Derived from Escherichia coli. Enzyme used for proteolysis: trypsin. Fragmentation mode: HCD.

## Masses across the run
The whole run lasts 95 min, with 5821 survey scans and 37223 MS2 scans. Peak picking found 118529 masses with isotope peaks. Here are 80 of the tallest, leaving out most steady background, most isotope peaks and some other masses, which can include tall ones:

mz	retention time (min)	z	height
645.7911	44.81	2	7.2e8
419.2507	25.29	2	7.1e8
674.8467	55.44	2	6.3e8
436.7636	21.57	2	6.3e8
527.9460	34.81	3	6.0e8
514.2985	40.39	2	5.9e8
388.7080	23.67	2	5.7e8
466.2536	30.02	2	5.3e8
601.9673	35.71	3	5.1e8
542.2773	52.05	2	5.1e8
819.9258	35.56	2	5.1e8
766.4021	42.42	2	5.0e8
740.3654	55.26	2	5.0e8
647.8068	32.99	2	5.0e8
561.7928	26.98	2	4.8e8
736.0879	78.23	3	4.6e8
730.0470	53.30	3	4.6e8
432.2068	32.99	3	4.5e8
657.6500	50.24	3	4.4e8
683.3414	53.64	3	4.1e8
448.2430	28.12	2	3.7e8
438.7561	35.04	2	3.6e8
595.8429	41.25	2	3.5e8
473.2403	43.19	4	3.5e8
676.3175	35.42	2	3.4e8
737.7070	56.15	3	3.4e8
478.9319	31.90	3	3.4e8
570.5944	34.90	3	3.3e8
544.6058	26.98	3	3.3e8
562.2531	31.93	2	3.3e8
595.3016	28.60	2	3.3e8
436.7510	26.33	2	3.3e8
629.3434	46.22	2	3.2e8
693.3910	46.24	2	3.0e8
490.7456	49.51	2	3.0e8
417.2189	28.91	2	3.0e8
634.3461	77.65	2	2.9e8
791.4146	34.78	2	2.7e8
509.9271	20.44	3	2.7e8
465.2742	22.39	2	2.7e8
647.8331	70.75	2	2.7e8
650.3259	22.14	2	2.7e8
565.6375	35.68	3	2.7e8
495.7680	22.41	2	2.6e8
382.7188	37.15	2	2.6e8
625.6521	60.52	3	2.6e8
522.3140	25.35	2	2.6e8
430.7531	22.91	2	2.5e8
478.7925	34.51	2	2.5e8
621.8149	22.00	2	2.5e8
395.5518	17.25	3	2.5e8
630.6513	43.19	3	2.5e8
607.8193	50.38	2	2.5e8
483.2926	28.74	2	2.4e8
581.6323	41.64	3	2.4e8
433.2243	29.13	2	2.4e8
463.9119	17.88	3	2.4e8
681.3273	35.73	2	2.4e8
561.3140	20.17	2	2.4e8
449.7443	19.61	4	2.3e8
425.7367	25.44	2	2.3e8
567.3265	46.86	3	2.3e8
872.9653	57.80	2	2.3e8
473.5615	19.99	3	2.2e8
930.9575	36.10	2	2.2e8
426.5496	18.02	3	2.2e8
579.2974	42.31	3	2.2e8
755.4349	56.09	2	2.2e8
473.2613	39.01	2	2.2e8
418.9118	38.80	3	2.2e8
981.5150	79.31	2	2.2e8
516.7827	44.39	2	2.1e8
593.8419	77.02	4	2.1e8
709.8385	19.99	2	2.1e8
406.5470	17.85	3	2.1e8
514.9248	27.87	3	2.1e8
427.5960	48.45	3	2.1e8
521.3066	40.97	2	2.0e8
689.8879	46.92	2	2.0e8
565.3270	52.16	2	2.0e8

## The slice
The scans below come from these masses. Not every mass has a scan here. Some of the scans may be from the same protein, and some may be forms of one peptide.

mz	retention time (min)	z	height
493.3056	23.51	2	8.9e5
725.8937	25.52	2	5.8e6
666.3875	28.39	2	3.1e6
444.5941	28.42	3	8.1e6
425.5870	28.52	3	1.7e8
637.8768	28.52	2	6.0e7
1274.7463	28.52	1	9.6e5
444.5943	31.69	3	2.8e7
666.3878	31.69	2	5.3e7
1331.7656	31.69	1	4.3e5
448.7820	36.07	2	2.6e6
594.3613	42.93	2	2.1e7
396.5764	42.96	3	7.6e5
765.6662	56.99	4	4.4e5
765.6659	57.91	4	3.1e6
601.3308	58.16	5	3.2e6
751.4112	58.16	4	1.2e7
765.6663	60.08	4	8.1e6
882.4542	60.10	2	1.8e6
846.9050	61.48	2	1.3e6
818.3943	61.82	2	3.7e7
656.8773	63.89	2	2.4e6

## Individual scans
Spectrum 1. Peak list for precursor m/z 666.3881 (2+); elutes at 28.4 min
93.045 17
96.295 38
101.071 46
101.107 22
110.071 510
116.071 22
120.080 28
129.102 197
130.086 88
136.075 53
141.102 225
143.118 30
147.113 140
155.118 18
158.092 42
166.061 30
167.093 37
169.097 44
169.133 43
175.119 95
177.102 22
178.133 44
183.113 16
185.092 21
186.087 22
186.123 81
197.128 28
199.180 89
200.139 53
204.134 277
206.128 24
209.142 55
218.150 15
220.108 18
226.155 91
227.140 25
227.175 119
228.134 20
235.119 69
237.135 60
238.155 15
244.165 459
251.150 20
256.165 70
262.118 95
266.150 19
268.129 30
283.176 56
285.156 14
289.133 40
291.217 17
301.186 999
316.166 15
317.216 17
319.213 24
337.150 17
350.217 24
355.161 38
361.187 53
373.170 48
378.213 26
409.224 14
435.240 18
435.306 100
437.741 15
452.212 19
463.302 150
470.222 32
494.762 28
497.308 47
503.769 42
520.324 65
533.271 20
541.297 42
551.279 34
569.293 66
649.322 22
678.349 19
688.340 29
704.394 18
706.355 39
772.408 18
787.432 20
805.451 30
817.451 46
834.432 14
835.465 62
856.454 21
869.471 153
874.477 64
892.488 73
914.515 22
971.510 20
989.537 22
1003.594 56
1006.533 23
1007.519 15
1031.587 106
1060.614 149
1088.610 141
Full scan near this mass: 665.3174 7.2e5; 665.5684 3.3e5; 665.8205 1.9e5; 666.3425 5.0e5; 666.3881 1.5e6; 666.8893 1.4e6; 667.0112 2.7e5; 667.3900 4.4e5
Fragment matches: no assignments
First choice: no reliable match

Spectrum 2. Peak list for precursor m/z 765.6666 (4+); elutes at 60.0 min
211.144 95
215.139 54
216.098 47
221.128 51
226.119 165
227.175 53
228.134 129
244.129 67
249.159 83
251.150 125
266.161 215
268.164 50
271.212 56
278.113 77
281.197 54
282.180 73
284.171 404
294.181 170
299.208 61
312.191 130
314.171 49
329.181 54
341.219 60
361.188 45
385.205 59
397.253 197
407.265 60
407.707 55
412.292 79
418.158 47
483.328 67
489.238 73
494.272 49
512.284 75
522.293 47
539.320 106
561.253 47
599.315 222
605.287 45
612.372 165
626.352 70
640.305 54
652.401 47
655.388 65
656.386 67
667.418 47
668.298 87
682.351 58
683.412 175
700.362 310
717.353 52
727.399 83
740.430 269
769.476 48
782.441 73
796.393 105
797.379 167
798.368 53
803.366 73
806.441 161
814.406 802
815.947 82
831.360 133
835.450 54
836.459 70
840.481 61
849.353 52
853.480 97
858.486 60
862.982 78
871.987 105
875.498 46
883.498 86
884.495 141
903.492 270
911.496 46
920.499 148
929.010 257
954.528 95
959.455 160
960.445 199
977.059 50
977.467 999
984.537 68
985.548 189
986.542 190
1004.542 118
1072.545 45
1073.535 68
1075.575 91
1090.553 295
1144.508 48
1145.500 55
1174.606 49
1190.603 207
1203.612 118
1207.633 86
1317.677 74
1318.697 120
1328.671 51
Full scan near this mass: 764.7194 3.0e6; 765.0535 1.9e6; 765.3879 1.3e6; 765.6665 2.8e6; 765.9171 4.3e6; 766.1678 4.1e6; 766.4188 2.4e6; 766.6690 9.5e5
Fragment matches: internal-PL = 211.144; internal-LT = 215.139; internal-NT = 216.098; internal-LL = 227.175; internal-IN = 228.134; internal-DK = 244.129; internal-LH = 251.150; y2-H2O = 266.161; a2 = 271.212; internal-YN = 278.113; b2-H2O = 281.197; b2-NH3 = 282.180; y2 = 284.171; internal-PLT-H2O = 294.181; b2 = 299.208; internal-PLT = 312.191; internal-LAE = 314.171; internal-TIN = 329.181; internal-INL = 341.219; y3 = 397.253; y7++ = 407.707; b3 = 412.292; internal-NTSD = 418.158; b4 = 483.328; y8++ = 489.238; y4-H2O = 494.272; y4 = 512.284; internal-PLTIN = 539.320; y5 = 599.315; b5 = 612.372; internal-PLTINL = 652.401; y6-H2O = 682.351; b6 = 683.412; y6 = 700.362; b7 = 740.430; y7-H2O = 796.393; y7-NH3 = 797.379; b15-H2O++ = 806.441; y7 = 814.406; b16-H2O++ = 862.982; b16++ = 871.987; a8 = 875.498; b8 = 903.492; b17-NH3++ = 920.499; b17++ = 929.010; y8-H2O = 959.455; y8-NH3 = 960.445; y8 = 977.467; b18++ = 985.548; b9 = 1004.542; y9-H2O = 1072.545; y9-NH3 = 1073.535; b10 = 1075.575; y9 = 1090.553; b11 = 1190.603; y11 = 1317.677; b12 = 1318.697
First choice: [Carbamidomethyl]-KLLAEAGYTADKPLTINLLYNTSDLHK (0.60) or K[Carbamidomethyl]LLAEAGYTADKPLTINLLYNTSDLHK (0.10)
The peaks do not settle the modification site.

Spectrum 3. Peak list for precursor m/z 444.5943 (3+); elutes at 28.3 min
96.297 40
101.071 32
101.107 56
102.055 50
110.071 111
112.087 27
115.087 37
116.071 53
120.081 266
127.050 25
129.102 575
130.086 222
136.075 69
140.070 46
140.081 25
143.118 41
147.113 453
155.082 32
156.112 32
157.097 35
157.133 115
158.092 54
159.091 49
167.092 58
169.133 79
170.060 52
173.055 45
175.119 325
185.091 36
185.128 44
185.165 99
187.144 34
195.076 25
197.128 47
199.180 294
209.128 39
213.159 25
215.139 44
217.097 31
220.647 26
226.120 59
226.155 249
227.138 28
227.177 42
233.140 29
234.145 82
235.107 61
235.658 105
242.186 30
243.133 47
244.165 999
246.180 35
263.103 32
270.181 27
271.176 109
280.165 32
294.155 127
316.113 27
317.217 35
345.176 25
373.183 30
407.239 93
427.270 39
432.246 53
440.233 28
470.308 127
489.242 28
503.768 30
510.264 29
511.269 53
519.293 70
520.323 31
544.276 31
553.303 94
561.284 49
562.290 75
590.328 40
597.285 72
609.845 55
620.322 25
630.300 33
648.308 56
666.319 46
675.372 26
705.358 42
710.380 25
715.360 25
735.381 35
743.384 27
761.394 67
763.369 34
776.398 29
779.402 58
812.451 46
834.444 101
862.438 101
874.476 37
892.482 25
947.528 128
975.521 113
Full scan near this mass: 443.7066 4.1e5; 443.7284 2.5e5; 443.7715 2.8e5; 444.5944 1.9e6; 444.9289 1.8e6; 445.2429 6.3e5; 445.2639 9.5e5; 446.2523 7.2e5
Fragment matches: Imm-K = 101.107; Imm-H = 110.071; y1-H2O = 129.102; y1-NH3 = 130.086; y1 = 147.113; a2 = 199.180; y4++ = 220.647; y2-H2O = 226.155; y2-NH3 = 227.138; b2 = 227.177; y2 = 244.165; internal-LVH[Carbamidomethyl] = 407.239; y9++ = 503.768; b4 = 520.323; y10++ = 553.303; y11++ = 609.845; y8 = 812.451; b8-H2O = 874.476; b8 = 892.482
First choice: LLVH[Carbamidomethyl]PSTSPVPK (0.90)

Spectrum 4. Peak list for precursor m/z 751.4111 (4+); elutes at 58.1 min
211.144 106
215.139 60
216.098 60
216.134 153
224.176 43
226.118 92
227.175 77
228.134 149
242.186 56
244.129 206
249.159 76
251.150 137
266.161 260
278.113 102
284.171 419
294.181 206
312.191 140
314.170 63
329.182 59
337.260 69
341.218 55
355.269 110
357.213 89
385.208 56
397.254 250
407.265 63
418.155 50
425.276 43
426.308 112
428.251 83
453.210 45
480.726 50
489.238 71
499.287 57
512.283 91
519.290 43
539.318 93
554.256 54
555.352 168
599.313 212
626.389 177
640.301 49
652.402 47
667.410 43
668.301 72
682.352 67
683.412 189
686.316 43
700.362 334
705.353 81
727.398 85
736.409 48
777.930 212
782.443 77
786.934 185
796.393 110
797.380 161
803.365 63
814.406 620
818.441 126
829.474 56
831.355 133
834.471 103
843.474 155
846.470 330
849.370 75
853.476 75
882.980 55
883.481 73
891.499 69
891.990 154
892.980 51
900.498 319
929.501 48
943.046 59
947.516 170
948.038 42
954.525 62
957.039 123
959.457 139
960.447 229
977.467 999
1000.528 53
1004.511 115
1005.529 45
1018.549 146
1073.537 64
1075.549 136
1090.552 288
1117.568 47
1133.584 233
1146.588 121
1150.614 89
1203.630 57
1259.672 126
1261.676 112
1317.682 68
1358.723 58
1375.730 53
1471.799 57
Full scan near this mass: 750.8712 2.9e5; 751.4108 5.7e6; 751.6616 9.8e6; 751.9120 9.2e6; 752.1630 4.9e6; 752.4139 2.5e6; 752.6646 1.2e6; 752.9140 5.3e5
Fragment matches: internal-PL = 211.144; internal-LT = 215.139; internal-NT = 216.098; internal-DK-CO = 216.134; b2-H2O = 224.176; internal-LL = 227.175; internal-IN = 228.134; b2 = 242.186; internal-DK = 244.129; internal-LH = 251.150; y2-H2O = 266.161; internal-YN = 278.113; y2 = 284.171; internal-PLT-H2O = 294.181; internal-PLT = 312.191; internal-LAE = 314.170; internal-TIN = 329.182; b3-H2O = 337.260; internal-INL = 341.218; b3 = 355.269; internal-LAEA = 385.208; y3 = 397.254; internal-NTSD = 418.155; internal-PLTI = 425.276; b4 = 426.308; internal-SDLH = 453.210; y8-NH3++ = 480.726; y8++ = 489.238; y4 = 512.283; internal-PLTIN = 539.318; b5 = 555.352; y5 = 599.313; b6 = 626.389; internal-PLTINL = 652.402; y6-H2O = 682.352; b7 = 683.412; y6 = 700.362; b14-H2O++ = 727.398; b14++ = 736.409; b15-H2O++ = 777.930; b15++ = 786.934; y7-H2O = 796.393; y7-NH3 = 797.380; y7 = 814.406; b16-H2O++ = 834.471; b16++ = 843.474; b8 = 846.470; b17-H2O++ = 891.499; b17-NH3++ = 891.990; b17++ = 900.498; b9-H2O = 929.501; b9 = 947.516; b18-H2O++ = 948.038; b18++ = 957.039; y8-H2O = 959.457; y8-NH3 = 960.447; y8 = 977.467; b10 = 1018.549; y9 = 1090.552; b11 = 1133.584; y10 = 1203.630; b12 = 1261.676; y11 = 1317.682; b13 = 1358.723; b14 = 1471.799
First choice: KLLAEAGYTADKPLTINLLYNTSDLHK (0.99)

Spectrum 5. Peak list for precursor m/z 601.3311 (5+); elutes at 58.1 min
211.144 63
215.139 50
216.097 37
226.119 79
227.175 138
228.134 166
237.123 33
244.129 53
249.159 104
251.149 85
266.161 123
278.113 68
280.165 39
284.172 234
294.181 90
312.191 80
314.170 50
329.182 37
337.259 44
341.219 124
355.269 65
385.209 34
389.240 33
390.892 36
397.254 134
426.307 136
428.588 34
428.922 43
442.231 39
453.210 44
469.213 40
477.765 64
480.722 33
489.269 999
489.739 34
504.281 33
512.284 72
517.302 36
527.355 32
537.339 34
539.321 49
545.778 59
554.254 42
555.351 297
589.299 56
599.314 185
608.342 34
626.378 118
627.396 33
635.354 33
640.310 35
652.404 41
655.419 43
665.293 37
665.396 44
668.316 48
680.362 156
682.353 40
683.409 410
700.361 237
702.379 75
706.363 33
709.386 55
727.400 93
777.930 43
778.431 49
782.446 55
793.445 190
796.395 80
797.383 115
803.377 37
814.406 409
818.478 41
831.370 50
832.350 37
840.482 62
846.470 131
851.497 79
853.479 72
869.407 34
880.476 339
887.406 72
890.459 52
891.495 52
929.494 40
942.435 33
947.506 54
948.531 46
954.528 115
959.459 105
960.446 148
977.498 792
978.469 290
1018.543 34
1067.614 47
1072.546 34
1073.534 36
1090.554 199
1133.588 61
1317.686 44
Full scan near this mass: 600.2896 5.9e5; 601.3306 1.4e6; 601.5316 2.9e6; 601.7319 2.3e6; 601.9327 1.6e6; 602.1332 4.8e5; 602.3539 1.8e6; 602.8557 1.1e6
The same neutral mass as scan 4, at another charge and at about the same time. Shared peaks include that scan's y2, y3, y4, y5, y6, y7, y9 and y11.
Fragment matches: y2-H2O = 266.161; y2 = 284.172; internal-PLT-H2O = 294.181; internal-PLT = 312.191; internal-LAE = 314.170; internal-TIN = 329.182; b3-H2O = 337.259; internal-INL = 341.219; b3 = 355.269; internal-LAEA = 385.209; y3 = 397.254; b4 = 426.307; internal-SDLH = 453.210; y8-NH3++ = 480.722; internal-NLLY = 504.281; y4 = 512.284; a5 = 527.355; b5-H2O = 537.339; internal-PLTIN = 539.321; y9++ = 545.778; b5 = 555.351; y5 = 599.314; b6 = 626.378; internal-PLTINL = 652.404; b7-H2O = 665.396; y6-H2O = 682.353; b7 = 683.409; y6 = 700.361; b14-H2O++ = 727.400; b15-H2O++ = 777.930; b15-NH3++ = 778.431; y7-H2O = 796.395; y7-NH3 = 797.383; y7 = 814.406; a8 = 818.478; b8 = 846.470; b17-H2O++ = 891.495; b9-H2O = 929.494; b9 = 947.506; b18-NH3++ = 948.531; y8-H2O = 959.459; y8-NH3 = 960.446; b10 = 1018.543; y9-H2O = 1072.546; y9-NH3 = 1073.534; y9 = 1090.554; b11 = 1133.588; y11 = 1317.686
First choice: KLLAEAGYTADKPLTINLLYNTSDLHK (0.99)

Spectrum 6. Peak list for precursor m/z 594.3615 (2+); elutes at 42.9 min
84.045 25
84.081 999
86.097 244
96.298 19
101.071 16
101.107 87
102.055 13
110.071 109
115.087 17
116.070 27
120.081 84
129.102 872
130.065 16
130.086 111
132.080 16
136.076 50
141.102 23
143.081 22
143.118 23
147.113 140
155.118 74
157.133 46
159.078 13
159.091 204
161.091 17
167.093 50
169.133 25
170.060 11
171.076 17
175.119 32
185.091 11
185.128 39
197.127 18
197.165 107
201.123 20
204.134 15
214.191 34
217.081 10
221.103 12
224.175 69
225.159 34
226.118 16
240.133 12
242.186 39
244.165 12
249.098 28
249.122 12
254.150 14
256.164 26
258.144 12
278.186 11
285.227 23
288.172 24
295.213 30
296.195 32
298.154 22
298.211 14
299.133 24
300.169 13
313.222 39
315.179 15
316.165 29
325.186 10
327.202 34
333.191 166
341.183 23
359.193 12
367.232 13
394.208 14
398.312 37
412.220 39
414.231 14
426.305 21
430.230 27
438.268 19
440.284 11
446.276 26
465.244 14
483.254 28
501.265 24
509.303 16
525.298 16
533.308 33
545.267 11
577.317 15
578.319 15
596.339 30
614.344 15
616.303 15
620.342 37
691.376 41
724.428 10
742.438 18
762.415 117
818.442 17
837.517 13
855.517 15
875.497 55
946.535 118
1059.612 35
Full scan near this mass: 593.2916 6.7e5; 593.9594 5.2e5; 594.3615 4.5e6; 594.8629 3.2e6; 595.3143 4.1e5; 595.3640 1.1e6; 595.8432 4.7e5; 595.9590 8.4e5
Fragment matches: Imm-K-NH3 = 84.081; Imm-L/I = 86.097; a1 = 101.107; y1-H2O = 129.102; y1-NH3 = 130.086; y1 = 147.113; Imm-W = 159.091; a2 = 214.191; b2-H2O = 224.175; b2-NH3 = 225.159; b2 = 242.186; internal-AIA = 256.164; a3 = 285.227; b3-H2O = 295.213; b3-NH3 = 296.195; internal-LAI = 298.211; b3 = 313.222; y2-H2O = 315.179; y2-NH3 = 316.165; internal-AIAA = 327.202; y2 = 333.191; internal-ASSL = 359.193; a4 = 398.312; b4 = 426.305; y3 = 446.276; y4 = 533.308; y5 = 620.342; y6 = 691.376; b8-H2O = 724.428; b8 = 742.438; y7 = 762.415; b9-H2O = 837.517; b9 = 855.517; y8 = 875.497; y9 = 946.535; y10 = 1059.612
First choice: KLAIAASSLWK (0.99)

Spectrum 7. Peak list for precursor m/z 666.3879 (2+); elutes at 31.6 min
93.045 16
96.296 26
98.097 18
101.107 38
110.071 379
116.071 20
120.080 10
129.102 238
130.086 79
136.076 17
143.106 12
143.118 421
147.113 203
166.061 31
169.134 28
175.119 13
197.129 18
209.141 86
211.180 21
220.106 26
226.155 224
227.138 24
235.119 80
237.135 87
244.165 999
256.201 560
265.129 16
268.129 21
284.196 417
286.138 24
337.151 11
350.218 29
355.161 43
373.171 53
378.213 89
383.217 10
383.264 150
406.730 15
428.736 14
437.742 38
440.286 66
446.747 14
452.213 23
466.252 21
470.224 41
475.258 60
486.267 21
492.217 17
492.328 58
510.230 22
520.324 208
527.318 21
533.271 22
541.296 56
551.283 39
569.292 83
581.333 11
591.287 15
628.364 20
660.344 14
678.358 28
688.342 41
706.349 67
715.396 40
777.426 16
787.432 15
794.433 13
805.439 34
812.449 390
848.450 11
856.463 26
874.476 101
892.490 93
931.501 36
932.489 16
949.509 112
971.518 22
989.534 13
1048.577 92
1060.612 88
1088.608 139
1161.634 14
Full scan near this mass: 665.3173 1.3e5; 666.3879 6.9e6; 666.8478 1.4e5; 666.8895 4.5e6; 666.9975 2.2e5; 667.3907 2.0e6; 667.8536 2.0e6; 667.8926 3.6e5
The same neutral mass as scan 3, in a different charge state, but 3 min later. A modification may sit on another residue here, which would move the fragments between the two sites. The peaks in common include scan 3's b4, b8, y1, y2 and y8.
Fragment matches: Imm-K = 101.107; Imm-H = 110.071; y1-H2O = 129.102; y1-NH3 = 130.086; a1 = 143.118; y1 = 147.113; internal-PV-CO = 169.134; internal-PV = 197.129; internal-VH-CO = 209.141; y2-H2O = 226.155; y2-NH3 = 227.138; internal-HP = 235.119; internal-VH = 237.135; y2 = 244.165; a2 = 256.201; internal-PST-H2O = 268.129; b2 = 284.196; internal-PST = 286.138; internal-LVH = 350.218; internal-PSTS = 373.171; b3 = 383.264; y8++ = 406.730; b8-H2O++ = 437.742; y4 = 440.286; b8++ = 446.747; y9-H2O++ = 466.252; internal-PSTSP = 470.224; y9++ = 475.258; b9-H2O++ = 486.267; a4 = 492.328; b4 = 520.324; y5 = 527.318; internal-PSTSPV = 569.292; y11++ = 581.333; y6 = 628.364; y7 = 715.396; y8-H2O = 794.433; y8 = 812.449; b8-H2O = 874.476; b8 = 892.490; y9-H2O = 931.501; y9-NH3 = 932.489; y9 = 949.509; b9 = 989.534; y10 = 1048.577; a10 = 1060.612; b10 = 1088.608
First choice: [Carbamidomethyl]-LLVHPSTSPVPK (0.90)

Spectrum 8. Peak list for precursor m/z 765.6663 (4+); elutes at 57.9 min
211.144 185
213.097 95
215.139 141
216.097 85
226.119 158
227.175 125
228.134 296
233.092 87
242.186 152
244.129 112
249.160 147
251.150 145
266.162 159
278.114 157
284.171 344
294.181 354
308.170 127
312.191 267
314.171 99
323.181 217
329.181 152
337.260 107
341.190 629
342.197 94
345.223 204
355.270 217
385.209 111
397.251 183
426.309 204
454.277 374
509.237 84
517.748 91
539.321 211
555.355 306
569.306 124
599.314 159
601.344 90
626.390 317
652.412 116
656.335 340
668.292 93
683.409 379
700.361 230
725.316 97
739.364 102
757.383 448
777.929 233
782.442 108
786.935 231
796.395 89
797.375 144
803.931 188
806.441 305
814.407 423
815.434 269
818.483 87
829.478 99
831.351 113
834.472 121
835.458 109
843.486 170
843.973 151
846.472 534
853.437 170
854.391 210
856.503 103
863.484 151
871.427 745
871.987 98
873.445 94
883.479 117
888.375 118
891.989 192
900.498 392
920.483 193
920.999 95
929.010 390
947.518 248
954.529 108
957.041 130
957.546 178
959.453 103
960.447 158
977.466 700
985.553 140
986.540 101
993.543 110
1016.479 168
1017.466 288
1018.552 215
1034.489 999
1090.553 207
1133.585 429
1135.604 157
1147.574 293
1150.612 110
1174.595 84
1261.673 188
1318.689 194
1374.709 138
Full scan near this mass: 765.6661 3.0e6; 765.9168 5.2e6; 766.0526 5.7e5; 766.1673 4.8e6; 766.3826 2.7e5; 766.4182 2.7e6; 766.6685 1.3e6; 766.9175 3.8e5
Against scan 5, the neutral mass is about 57.02 Da heavier. Shared peaks include scan 5's b4, b5, b6, b7, b8, b9, b10 and b11. Shifted by that mass: scan 5's y2 to 341.190, y3 to 454.277, y4 to 569.306, y5 to 656.335, y6 to 757.383.
Fragment matches: internal-PL = 211.144; internal-LT = 215.139; internal-NT = 216.097; internal-LL = 227.175; internal-IN = 228.134; b2 = 242.186; internal-DK = 244.129; internal-YN = 278.114; internal-PLT-H2O = 294.181; internal-LH[Carbamidomethyl] = 308.170; internal-PLT = 312.191; internal-LAE = 314.171; y2-H2O = 323.181; internal-TIN = 329.181; b3-H2O = 337.260; y2 = 341.190; b3 = 355.270; internal-LAEA = 385.209; b4 = 426.309; y3 = 454.277; y8-NH3++ = 509.237; y8++ = 517.748; internal-PLTIN = 539.321; b5 = 555.355; y4 = 569.306; b6 = 626.390; y5 = 656.335; b7 = 683.409; y6 = 757.383; b15-H2O++ = 777.929; b15++ = 786.935; b16-H2O++ = 834.472; b8 = 846.472; y7 = 871.427; b17-NH3++ = 891.989; b17++ = 900.498; b9 = 947.518; b18++ = 957.041; b18++ M+1 = 957.546; y8-H2O = 1016.479; y8-NH3 = 1017.466; b10 = 1018.552; y8 = 1034.489; b11 = 1133.585; y9 = 1147.574; b12 = 1261.673; y11 = 1374.709
First choice: KLLAEAGYTADKPLTINLLYNTSDLH[Carbamidomethyl]K (0.70)

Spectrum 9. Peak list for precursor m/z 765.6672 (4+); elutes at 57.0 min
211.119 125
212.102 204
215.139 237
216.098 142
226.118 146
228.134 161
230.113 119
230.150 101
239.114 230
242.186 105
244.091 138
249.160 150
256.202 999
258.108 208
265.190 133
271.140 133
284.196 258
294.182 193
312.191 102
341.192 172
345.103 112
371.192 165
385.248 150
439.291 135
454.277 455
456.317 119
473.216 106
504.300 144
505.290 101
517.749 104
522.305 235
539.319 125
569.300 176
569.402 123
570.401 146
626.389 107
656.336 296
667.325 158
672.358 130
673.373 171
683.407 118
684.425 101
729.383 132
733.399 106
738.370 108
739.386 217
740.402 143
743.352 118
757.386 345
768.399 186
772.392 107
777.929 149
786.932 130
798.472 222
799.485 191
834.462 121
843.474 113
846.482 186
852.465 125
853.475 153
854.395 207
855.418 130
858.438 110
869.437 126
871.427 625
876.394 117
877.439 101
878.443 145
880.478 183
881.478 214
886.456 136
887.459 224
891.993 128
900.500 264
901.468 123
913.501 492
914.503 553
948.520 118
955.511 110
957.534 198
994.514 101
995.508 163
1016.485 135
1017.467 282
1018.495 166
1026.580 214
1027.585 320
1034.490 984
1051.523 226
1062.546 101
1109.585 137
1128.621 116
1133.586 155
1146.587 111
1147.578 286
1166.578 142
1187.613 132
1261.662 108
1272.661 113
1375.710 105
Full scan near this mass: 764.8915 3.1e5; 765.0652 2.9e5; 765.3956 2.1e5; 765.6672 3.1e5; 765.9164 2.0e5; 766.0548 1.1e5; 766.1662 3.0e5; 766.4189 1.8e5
Compared with scan 5, the neutral mass is about 57.02 Da heavier. Recurring here: scan 5's b6, b7, b8 and b11. Moved by the same mass: that scan's y2 to 341.192, y3 to 454.277, y4 to 569.300, y5 to 656.336, y6 to 757.386.
Fragment matches: b2 = 242.186; internal-EAG = 258.108; internal-PLT-H2O = 294.182; internal-PLT = 312.191; y2 = 341.192; y3 = 454.277; y8++ = 517.749; internal-PLTIN = 539.319; y4 = 569.300; b6 = 626.389; y5 = 656.336; b7 = 683.407; y6 = 757.386; b15-H2O++ = 777.929; b15++ = 786.932; b16-H2O++ = 834.462; b16++ = 843.474; b8 = 846.482; y7-NH3 = 854.395; y7 = 871.427; b17-NH3++ = 891.993; b17++ = 900.500; b18-NH3++ = 948.520; y16-NH3++ = 955.511; y8-H2O = 1016.485; y8-NH3 = 1017.467; y8 = 1034.490; b11 = 1133.586; y9 = 1147.578; b12 = 1261.662
First choice: KLLAEAGYTADKPLTINLLYNTSDLH[Carbamidomethyl]K (0.70)

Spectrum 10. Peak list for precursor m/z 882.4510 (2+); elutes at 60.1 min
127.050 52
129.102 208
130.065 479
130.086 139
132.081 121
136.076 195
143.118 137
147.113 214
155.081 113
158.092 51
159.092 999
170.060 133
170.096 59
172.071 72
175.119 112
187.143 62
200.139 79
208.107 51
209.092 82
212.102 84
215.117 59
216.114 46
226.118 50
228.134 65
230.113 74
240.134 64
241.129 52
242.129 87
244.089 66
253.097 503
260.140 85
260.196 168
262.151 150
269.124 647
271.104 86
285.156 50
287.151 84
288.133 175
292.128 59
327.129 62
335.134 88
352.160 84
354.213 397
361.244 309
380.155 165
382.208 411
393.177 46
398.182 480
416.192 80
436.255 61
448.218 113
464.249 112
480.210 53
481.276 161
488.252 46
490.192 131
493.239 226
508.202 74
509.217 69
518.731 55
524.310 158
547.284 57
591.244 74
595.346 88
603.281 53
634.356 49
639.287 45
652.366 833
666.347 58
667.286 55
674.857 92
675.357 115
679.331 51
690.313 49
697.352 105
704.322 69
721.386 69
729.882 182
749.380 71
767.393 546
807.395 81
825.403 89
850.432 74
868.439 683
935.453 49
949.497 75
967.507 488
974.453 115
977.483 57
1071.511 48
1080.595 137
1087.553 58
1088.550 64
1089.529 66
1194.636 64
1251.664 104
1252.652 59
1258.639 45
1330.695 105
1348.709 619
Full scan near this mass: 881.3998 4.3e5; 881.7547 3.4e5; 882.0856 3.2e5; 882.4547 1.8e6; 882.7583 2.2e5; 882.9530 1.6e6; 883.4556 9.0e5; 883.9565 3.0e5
Fragment matches: y1-H2O = 129.102; y1-NH3 = 130.086; Imm-Y = 136.076; y1 = 147.113; internal-PG = 155.081; Imm-W = 159.092; internal-GN = 172.071; internal-NI-CO = 200.139; internal-TQ-H2O = 212.102; internal-QP = 226.118; internal-NI = 228.134; internal-TQ = 230.113; a2 = 260.140; y2 = 260.196; internal-PGN = 269.124; internal-GNI = 285.156; b2 = 288.133; internal-GAY = 292.128; y3 = 361.244; internal-PGNI = 382.208; internal-GAYT = 393.177; b3-H2O = 398.182; b3 = 416.192; internal-PGNIV = 481.276; y4 = 524.310; y5 = 595.346; y6-H2O = 634.356; y6 = 652.366; y13-NH3++ = 666.347; b6-NH3 = 667.286; y13++ = 674.857; y13++ M+1 = 675.357; y14-H2O++ = 729.882; y7-H2O = 749.380; y7 = 767.393; y8-H2O = 850.432; y8 = 868.439; y9-H2O = 949.497; y9 = 967.507; y10 = 1080.595; y11 = 1194.636; y12 = 1251.664; y13-H2O = 1330.695; y13 = 1348.709
First choice: WTQPGNIVTN[Deamidated]GAYTLK (0.99)

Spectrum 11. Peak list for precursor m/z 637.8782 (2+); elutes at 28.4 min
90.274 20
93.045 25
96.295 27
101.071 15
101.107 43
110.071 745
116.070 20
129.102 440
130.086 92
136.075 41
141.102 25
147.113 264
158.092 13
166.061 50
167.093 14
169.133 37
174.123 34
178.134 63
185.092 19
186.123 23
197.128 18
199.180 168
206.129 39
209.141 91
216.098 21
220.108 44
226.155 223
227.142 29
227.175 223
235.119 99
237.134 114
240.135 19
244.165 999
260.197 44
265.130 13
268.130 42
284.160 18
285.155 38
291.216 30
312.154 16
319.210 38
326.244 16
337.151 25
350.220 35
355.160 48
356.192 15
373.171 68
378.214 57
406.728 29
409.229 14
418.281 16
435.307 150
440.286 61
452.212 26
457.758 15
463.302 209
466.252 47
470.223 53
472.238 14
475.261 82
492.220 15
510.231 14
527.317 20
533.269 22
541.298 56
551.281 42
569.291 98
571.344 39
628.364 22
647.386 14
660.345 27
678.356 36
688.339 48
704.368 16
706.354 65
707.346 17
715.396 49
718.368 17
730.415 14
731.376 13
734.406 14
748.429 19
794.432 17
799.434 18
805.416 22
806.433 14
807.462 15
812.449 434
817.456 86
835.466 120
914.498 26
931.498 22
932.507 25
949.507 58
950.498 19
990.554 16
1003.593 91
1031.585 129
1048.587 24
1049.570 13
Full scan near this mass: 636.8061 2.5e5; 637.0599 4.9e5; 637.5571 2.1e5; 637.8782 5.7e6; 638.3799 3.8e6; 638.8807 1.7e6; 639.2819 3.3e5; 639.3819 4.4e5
Relative to scan 3, the neutral mass is about 57.02 Da lighter. The peaks in common include that scan's b2, y1, y2 and y8. Moved by the same mass, divided by the ion's charge: that scan's b4 to 463.302, b8 to 835.466, y9++ to 475.261.
Fragment matches: Imm-K = 101.107; Imm-H = 110.071; y1-H2O = 129.102; y1-NH3 = 130.086; y1 = 147.113; internal-PV-CO = 169.133; internal-PS = 185.092; internal-PV = 197.128; a2 = 199.180; internal-VH-CO = 209.141; y2-H2O = 226.155; y2-NH3 = 227.142; b2 = 227.175; internal-HP = 235.119; internal-VH = 237.134; y2 = 244.165; internal-SPV = 284.160; b3 = 326.244; internal-LVH = 350.220; internal-PSTS = 373.171; y8++ = 406.728; b8-H2O++ = 409.229; a4 = 435.307; y4 = 440.286; b9-H2O++ = 457.758; b4 = 463.302; y9-H2O++ = 466.252; internal-PSTSP = 470.223; y9++ = 475.261; y5 = 527.317; internal-PSTSPV = 569.291; y6 = 628.364; b6 = 647.386; y7 = 715.396; b7 = 748.429; y8-H2O = 794.432; y8 = 812.449; b8-H2O = 817.456; b8 = 835.466; y9-H2O = 931.498; y9-H2O M+1 = 932.507; y9 = 949.507; a10 = 1003.593; b10 = 1031.585
First choice: LLVHPSTSPVPK (0.99)

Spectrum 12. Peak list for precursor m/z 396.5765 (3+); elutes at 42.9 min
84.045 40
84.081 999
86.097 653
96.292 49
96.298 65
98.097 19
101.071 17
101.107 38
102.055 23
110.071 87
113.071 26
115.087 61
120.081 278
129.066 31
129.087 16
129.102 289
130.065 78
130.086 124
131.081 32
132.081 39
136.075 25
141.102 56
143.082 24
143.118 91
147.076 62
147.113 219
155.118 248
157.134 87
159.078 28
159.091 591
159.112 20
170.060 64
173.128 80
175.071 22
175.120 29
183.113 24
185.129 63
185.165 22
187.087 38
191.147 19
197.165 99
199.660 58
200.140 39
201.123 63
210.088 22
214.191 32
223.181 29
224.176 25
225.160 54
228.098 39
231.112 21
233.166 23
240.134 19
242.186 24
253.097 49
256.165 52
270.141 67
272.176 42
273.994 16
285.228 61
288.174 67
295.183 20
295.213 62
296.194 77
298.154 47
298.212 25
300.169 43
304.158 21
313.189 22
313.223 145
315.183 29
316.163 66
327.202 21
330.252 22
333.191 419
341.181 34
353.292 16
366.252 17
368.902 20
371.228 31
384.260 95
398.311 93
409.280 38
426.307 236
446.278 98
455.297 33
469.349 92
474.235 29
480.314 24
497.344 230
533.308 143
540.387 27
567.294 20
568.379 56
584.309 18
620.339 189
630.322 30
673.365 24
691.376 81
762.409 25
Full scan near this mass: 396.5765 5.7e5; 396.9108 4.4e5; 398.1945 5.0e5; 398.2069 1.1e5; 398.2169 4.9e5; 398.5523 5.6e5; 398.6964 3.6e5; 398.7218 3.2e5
The same neutral mass as scan 6, in a different charge state and at about the same time. Recurring here: that scan's b4, y1, y2, y3, y4, y5, y6 and y7.
Fragment matches: Imm-K-NH3 = 84.081; Imm-L/I = 86.097; a1 = 101.107; internal-AA-CO = 115.087; y1-H2O = 129.102; y1-NH3 = 130.086; internal-AS-CO = 131.081; internal-AA = 143.082; internal-SS-CO = 147.076; y1 = 147.113; internal-LA-CO = 157.134; internal-AS = 159.078; Imm-W = 159.091; internal-SL-CO = 173.128; internal-SS = 175.071; internal-SL-H2O = 183.113; internal-LA = 185.129; internal-SL = 201.123; a2 = 214.191; b2-H2O = 224.176; b2-NH3 = 225.160; b2 = 242.186; internal-AIA = 256.165; internal-LW-CO = 272.176; a3 = 285.228; b3-H2O = 295.213; b3-NH3 = 296.194; internal-LAI = 298.212; internal-LW = 300.169; b3 = 313.223; y2-H2O = 315.183; y2-NH3 = 316.163; internal-AIAA = 327.202; y2 = 333.191; a4 = 398.311; b4-NH3 = 409.280; b4 = 426.307; y3 = 446.278; a5 = 469.349; internal-SSLW = 474.235; b5-NH3 = 480.314; b5 = 497.344; y4 = 533.308; a6 = 540.387; b6 = 568.379; y5 = 620.339; y6-H2O = 673.365; y6 = 691.376; y7 = 762.409
First choice: KLAIAASSLWK (0.99)

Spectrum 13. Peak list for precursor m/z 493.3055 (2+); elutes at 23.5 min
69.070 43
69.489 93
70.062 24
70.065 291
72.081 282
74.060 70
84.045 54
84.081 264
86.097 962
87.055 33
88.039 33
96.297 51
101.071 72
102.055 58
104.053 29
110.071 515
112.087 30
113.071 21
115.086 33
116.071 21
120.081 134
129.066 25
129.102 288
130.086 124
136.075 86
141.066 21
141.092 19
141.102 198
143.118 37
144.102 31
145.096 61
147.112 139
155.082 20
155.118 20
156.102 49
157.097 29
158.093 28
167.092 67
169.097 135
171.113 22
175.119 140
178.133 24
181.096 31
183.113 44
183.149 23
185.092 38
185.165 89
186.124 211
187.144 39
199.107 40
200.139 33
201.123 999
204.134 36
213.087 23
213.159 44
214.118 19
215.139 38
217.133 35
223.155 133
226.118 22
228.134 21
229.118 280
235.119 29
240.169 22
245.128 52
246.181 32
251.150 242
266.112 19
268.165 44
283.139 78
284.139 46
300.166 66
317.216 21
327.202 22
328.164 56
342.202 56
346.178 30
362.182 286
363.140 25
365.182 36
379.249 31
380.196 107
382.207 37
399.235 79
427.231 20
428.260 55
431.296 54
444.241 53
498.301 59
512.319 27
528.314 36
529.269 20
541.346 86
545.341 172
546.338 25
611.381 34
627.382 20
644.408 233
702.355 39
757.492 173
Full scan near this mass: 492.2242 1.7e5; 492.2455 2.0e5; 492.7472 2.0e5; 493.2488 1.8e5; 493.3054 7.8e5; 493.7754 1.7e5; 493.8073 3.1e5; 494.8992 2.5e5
Fragment matches: Imm-V = 72.081; Imm-K-NH3 = 84.081; Imm-L/I = 86.097; Imm-N = 87.055; a1 = 88.039; y1-H2O = 129.102; y1-NH3 = 130.086; y1 = 147.112; a2 = 201.123; b2 = 229.118; y2 = 246.181; internal-IVN = 327.202; b3 = 342.202; y6++ = 379.249; internal-VNK[Carbamidomethyl] = 399.235; y3 = 431.296; internal-VNK[Carbamidomethyl]V = 498.301; internal-IVNK[Carbamidomethyl] = 512.319; y4-NH3 = 528.314; y4 = 545.341; y5-NH3 = 627.382; y5 = 644.408; y6 = 757.492
First choice: DIIVNK[Carbamidomethyl]VK (0.90)

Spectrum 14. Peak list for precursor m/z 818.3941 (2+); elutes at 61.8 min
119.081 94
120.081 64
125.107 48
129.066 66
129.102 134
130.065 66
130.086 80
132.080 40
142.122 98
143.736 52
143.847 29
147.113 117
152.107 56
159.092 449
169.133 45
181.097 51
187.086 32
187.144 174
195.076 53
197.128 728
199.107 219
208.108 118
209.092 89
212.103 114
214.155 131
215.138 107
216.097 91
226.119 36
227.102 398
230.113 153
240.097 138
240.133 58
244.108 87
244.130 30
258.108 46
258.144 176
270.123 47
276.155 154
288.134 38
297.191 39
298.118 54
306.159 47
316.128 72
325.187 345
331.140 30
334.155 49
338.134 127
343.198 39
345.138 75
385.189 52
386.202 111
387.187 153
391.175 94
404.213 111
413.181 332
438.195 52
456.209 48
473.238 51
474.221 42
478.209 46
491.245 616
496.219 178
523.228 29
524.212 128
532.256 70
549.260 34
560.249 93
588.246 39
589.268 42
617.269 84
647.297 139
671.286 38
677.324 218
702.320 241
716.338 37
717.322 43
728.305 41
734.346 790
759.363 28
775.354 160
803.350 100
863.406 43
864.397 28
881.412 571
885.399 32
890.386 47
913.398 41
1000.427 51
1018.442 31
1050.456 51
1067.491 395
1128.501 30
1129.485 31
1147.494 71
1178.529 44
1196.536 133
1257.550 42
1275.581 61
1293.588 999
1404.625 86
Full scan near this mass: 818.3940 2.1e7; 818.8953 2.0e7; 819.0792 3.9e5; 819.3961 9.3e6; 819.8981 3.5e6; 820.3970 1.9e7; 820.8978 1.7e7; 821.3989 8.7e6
Fragment matches: Imm-F = 120.081; y1-H2O = 129.102; y1-NH3 = 130.086; y1 = 147.113; Imm-W = 159.092; a2 = 187.144; b2-H2O = 197.128; internal-PE-CO = 199.107; internal-PE-H2O = 209.092; internal-TQ-H2O = 212.103; b2 = 215.138; internal-SQ = 216.097; internal-QP = 226.119; internal-PE = 227.102; internal-TQ = 230.113; internal-QE-H2O = 240.097; internal-GW = 244.108; internal-QE = 258.108; y2-H2O = 258.144; y2 = 276.155; internal-EW-CO = 288.134; internal-EW-H2O = 298.118; internal-WF-CO = 306.159; internal-EW = 316.128; b3-H2O = 325.187; internal-GWS = 331.140; internal-WF = 334.155; b3 = 343.198; internal-SQE = 345.138; y3-H2O = 386.202; y3-NH3 = 387.187; internal-WFG = 391.175; y3 = 404.213; internal-PEW = 413.181; internal-TQPE = 456.209; y4-H2O = 473.238; y4-NH3 = 474.221; internal-FGWS = 478.209; y4 = 491.245; internal-PEWF = 560.249; internal-PEWFG = 617.269; y10++ = 647.297; y5 = 677.324; y11-H2O++ = 702.320; y6-H2O = 716.338; y6-NH3 = 717.322; y6 = 734.346; internal-PEWFGW = 803.350; y7-H2O = 863.406; y7 = 881.412; y8 = 1067.491; y9-H2O = 1178.529; y9 = 1196.536; y10-H2O = 1275.581; y10 = 1293.588; y11-NH3 = 1404.625
First choice: LTQPEWFGWSQEK (0.99)

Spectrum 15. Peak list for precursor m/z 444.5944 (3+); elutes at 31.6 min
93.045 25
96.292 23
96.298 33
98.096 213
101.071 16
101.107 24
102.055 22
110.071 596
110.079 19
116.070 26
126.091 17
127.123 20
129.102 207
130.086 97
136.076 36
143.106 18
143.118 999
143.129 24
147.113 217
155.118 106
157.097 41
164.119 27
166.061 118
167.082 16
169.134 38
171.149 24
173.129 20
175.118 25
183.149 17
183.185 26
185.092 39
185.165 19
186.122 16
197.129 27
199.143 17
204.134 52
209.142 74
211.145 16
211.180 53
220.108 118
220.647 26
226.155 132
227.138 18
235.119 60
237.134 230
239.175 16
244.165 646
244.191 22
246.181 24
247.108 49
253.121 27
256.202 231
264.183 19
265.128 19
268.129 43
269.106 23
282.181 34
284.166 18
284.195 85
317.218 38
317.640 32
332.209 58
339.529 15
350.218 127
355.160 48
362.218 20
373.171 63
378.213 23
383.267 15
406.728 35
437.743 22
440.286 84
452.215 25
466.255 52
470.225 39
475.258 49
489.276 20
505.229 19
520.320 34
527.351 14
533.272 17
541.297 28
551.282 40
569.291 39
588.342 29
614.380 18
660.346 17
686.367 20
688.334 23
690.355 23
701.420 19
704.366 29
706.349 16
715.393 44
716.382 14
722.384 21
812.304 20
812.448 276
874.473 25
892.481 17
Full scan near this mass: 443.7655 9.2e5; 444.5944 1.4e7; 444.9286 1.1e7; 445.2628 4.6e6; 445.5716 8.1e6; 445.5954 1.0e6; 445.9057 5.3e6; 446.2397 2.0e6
The same neutral mass as scan 7, in a different charge state and at about the same time. Recurring here: scan 7's b8, y1, y2, y4, y7, y8, y8++ and y9++.
Fragment matches: Imm-K = 101.107; Imm-H = 110.071; y1-H2O = 129.102; y1-NH3 = 130.086; a1 = 143.118; y1 = 147.113; internal-PS-CO = 157.097; internal-PS-H2O = 167.082; internal-PV-CO = 169.134; internal-PS = 185.092; internal-PV = 197.129; y4++ = 220.647; y2-H2O = 226.155; y2-NH3 = 227.138; internal-HP = 235.119; internal-VH = 237.134; y2 = 244.165; a2 = 256.202; b2 = 284.195; internal-LVH = 350.218; internal-PSTS = 373.171; b3 = 383.267; y8++ = 406.728; b8-H2O++ = 437.743; y4 = 440.286; y9-H2O++ = 466.255; internal-PSTSP = 470.225; y9++ = 475.258; b4 = 520.320; internal-PSTSPV = 569.291; y7 = 715.393; y8 = 812.448; b8-H2O = 874.473; b8 = 892.481
First choice: [Carbamidomethyl]-LLVHPSTSPVPK (0.70)

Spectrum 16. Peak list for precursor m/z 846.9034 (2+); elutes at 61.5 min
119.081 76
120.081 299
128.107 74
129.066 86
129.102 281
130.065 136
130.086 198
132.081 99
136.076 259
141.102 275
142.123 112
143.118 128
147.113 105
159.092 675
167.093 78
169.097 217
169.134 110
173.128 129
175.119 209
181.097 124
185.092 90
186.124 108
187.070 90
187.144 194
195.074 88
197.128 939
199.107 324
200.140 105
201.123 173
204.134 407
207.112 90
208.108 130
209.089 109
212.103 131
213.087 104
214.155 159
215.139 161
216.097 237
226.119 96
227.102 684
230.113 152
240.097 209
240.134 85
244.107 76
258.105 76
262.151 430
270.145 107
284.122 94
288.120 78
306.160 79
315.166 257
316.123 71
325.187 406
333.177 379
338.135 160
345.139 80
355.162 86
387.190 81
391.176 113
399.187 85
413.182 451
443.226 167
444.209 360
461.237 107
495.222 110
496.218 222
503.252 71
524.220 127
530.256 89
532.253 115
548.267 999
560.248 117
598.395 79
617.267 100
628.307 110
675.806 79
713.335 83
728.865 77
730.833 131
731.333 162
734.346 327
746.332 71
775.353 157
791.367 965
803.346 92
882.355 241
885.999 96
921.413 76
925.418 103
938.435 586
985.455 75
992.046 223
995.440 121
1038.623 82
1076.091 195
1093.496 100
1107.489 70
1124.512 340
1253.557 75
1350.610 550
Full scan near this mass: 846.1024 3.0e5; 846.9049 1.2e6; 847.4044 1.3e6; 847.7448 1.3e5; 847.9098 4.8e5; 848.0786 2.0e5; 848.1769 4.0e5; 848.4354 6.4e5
Relative to scan 14, the neutral mass is about 57.02 Da heavier. Shared peaks include that scan's b2 and y1. Moved by the same mass: that scan's y2 to 333.177, y3 to 461.237, y4 to 548.267, y5 to 734.346, y6 to 791.367.
Fragment matches: Imm-F = 120.081; y1-H2O = 129.102; y1-NH3 = 130.086; y1 = 147.113; Imm-W = 159.092; a2 = 187.144; b2-H2O = 197.128; internal-PE-CO = 199.107; internal-TQ-H2O = 212.103; b2 = 215.139; internal-SQ = 216.097; internal-QP = 226.119; internal-PE = 227.102; internal-TQ = 230.113; internal-GW = 244.107; y2-H2O = 315.166; b3-H2O = 325.187; y2 = 333.177; internal-QPE = 355.162; internal-WFG = 391.176; internal-PEW = 413.182; y3-H2O = 443.226; y3-NH3 = 444.209; y3 = 461.237; y4-H2O = 530.256; y4 = 548.267; internal-PEWF = 560.248; internal-PEWFG = 617.267; y10++ = 675.806; y11-H2O++ = 730.833; y11-H2O++ M+1 = 731.333; y5 = 734.346; y6 = 791.367; internal-PEWFGW = 803.346; y7-NH3 = 921.413; y7 = 938.435; y8-NH3 = 1107.489; y8 = 1124.512; y9 = 1253.557; y10 = 1350.610
First choice: LTQPEWFGWSQE[Carbamidomethyl]K (0.70)

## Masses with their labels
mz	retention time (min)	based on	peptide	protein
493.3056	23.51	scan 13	DIIVNK[Carbamidomethyl]VK	oppA
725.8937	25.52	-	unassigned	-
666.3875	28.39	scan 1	unassigned	-
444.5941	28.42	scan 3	LLVH[Carbamidomethyl]PSTSPVPK	oppA
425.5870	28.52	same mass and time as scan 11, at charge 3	LLVHPSTSPVPK	oppA
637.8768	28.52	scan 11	LLVHPSTSPVPK	oppA
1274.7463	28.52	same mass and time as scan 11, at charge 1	LLVHPSTSPVPK	oppA
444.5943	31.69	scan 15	[Carbamidomethyl]-LLVHPSTSPVPK (uncertain)	oppA, if the peptide is right
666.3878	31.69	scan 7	[Carbamidomethyl]-LLVHPSTSPVPK	oppA
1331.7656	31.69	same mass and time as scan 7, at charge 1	[Carbamidomethyl]-LLVHPSTSPVPK	oppA
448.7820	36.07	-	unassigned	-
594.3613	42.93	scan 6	KLAIAASSLWK	oppA
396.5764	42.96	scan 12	KLAIAASSLWK	oppA
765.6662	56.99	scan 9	KLLAEAGYTADKPLTINLLYNTSDLH[Carbamidomethyl]K (uncertain)	oppA, if the peptide is right
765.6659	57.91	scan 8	KLLAEAGYTADKPLTINLLYNTSDLH[Carbamidomethyl]K (uncertain)	oppA, if the peptide is right
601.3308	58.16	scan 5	KLLAEAGYTADKPLTINLLYNTSDLHK	oppA
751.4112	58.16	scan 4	KLLAEAGYTADKPLTINLLYNTSDLHK	oppA
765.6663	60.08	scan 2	[Carbamidomethyl]-KLLAEAGYTADKPLTINLLYNTSDLHK (uncertain)	oppA, if the peptide is right
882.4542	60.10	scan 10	WTQPGNIVTN[Deamidated]GAYTLK	oppA
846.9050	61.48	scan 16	LTQPEWFGWSQE[Carbamidomethyl]K (uncertain)	oppA, if the peptide is right
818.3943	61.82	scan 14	LTQPEWFGWSQEK	oppA
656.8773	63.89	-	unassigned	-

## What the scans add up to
- Scans 3, 4, 5, 6, 7, 10, 11, 12, 13 and 14: 6 peptides of Periplasmic oligopeptide-binding protein OppA (oppA, P23843). These scans cover residues 184-195, 205-220, 326-333, 353-365 and 372-409 of its 543 residues. Scans 2, 8, 9, 15 and 16 may belong here too.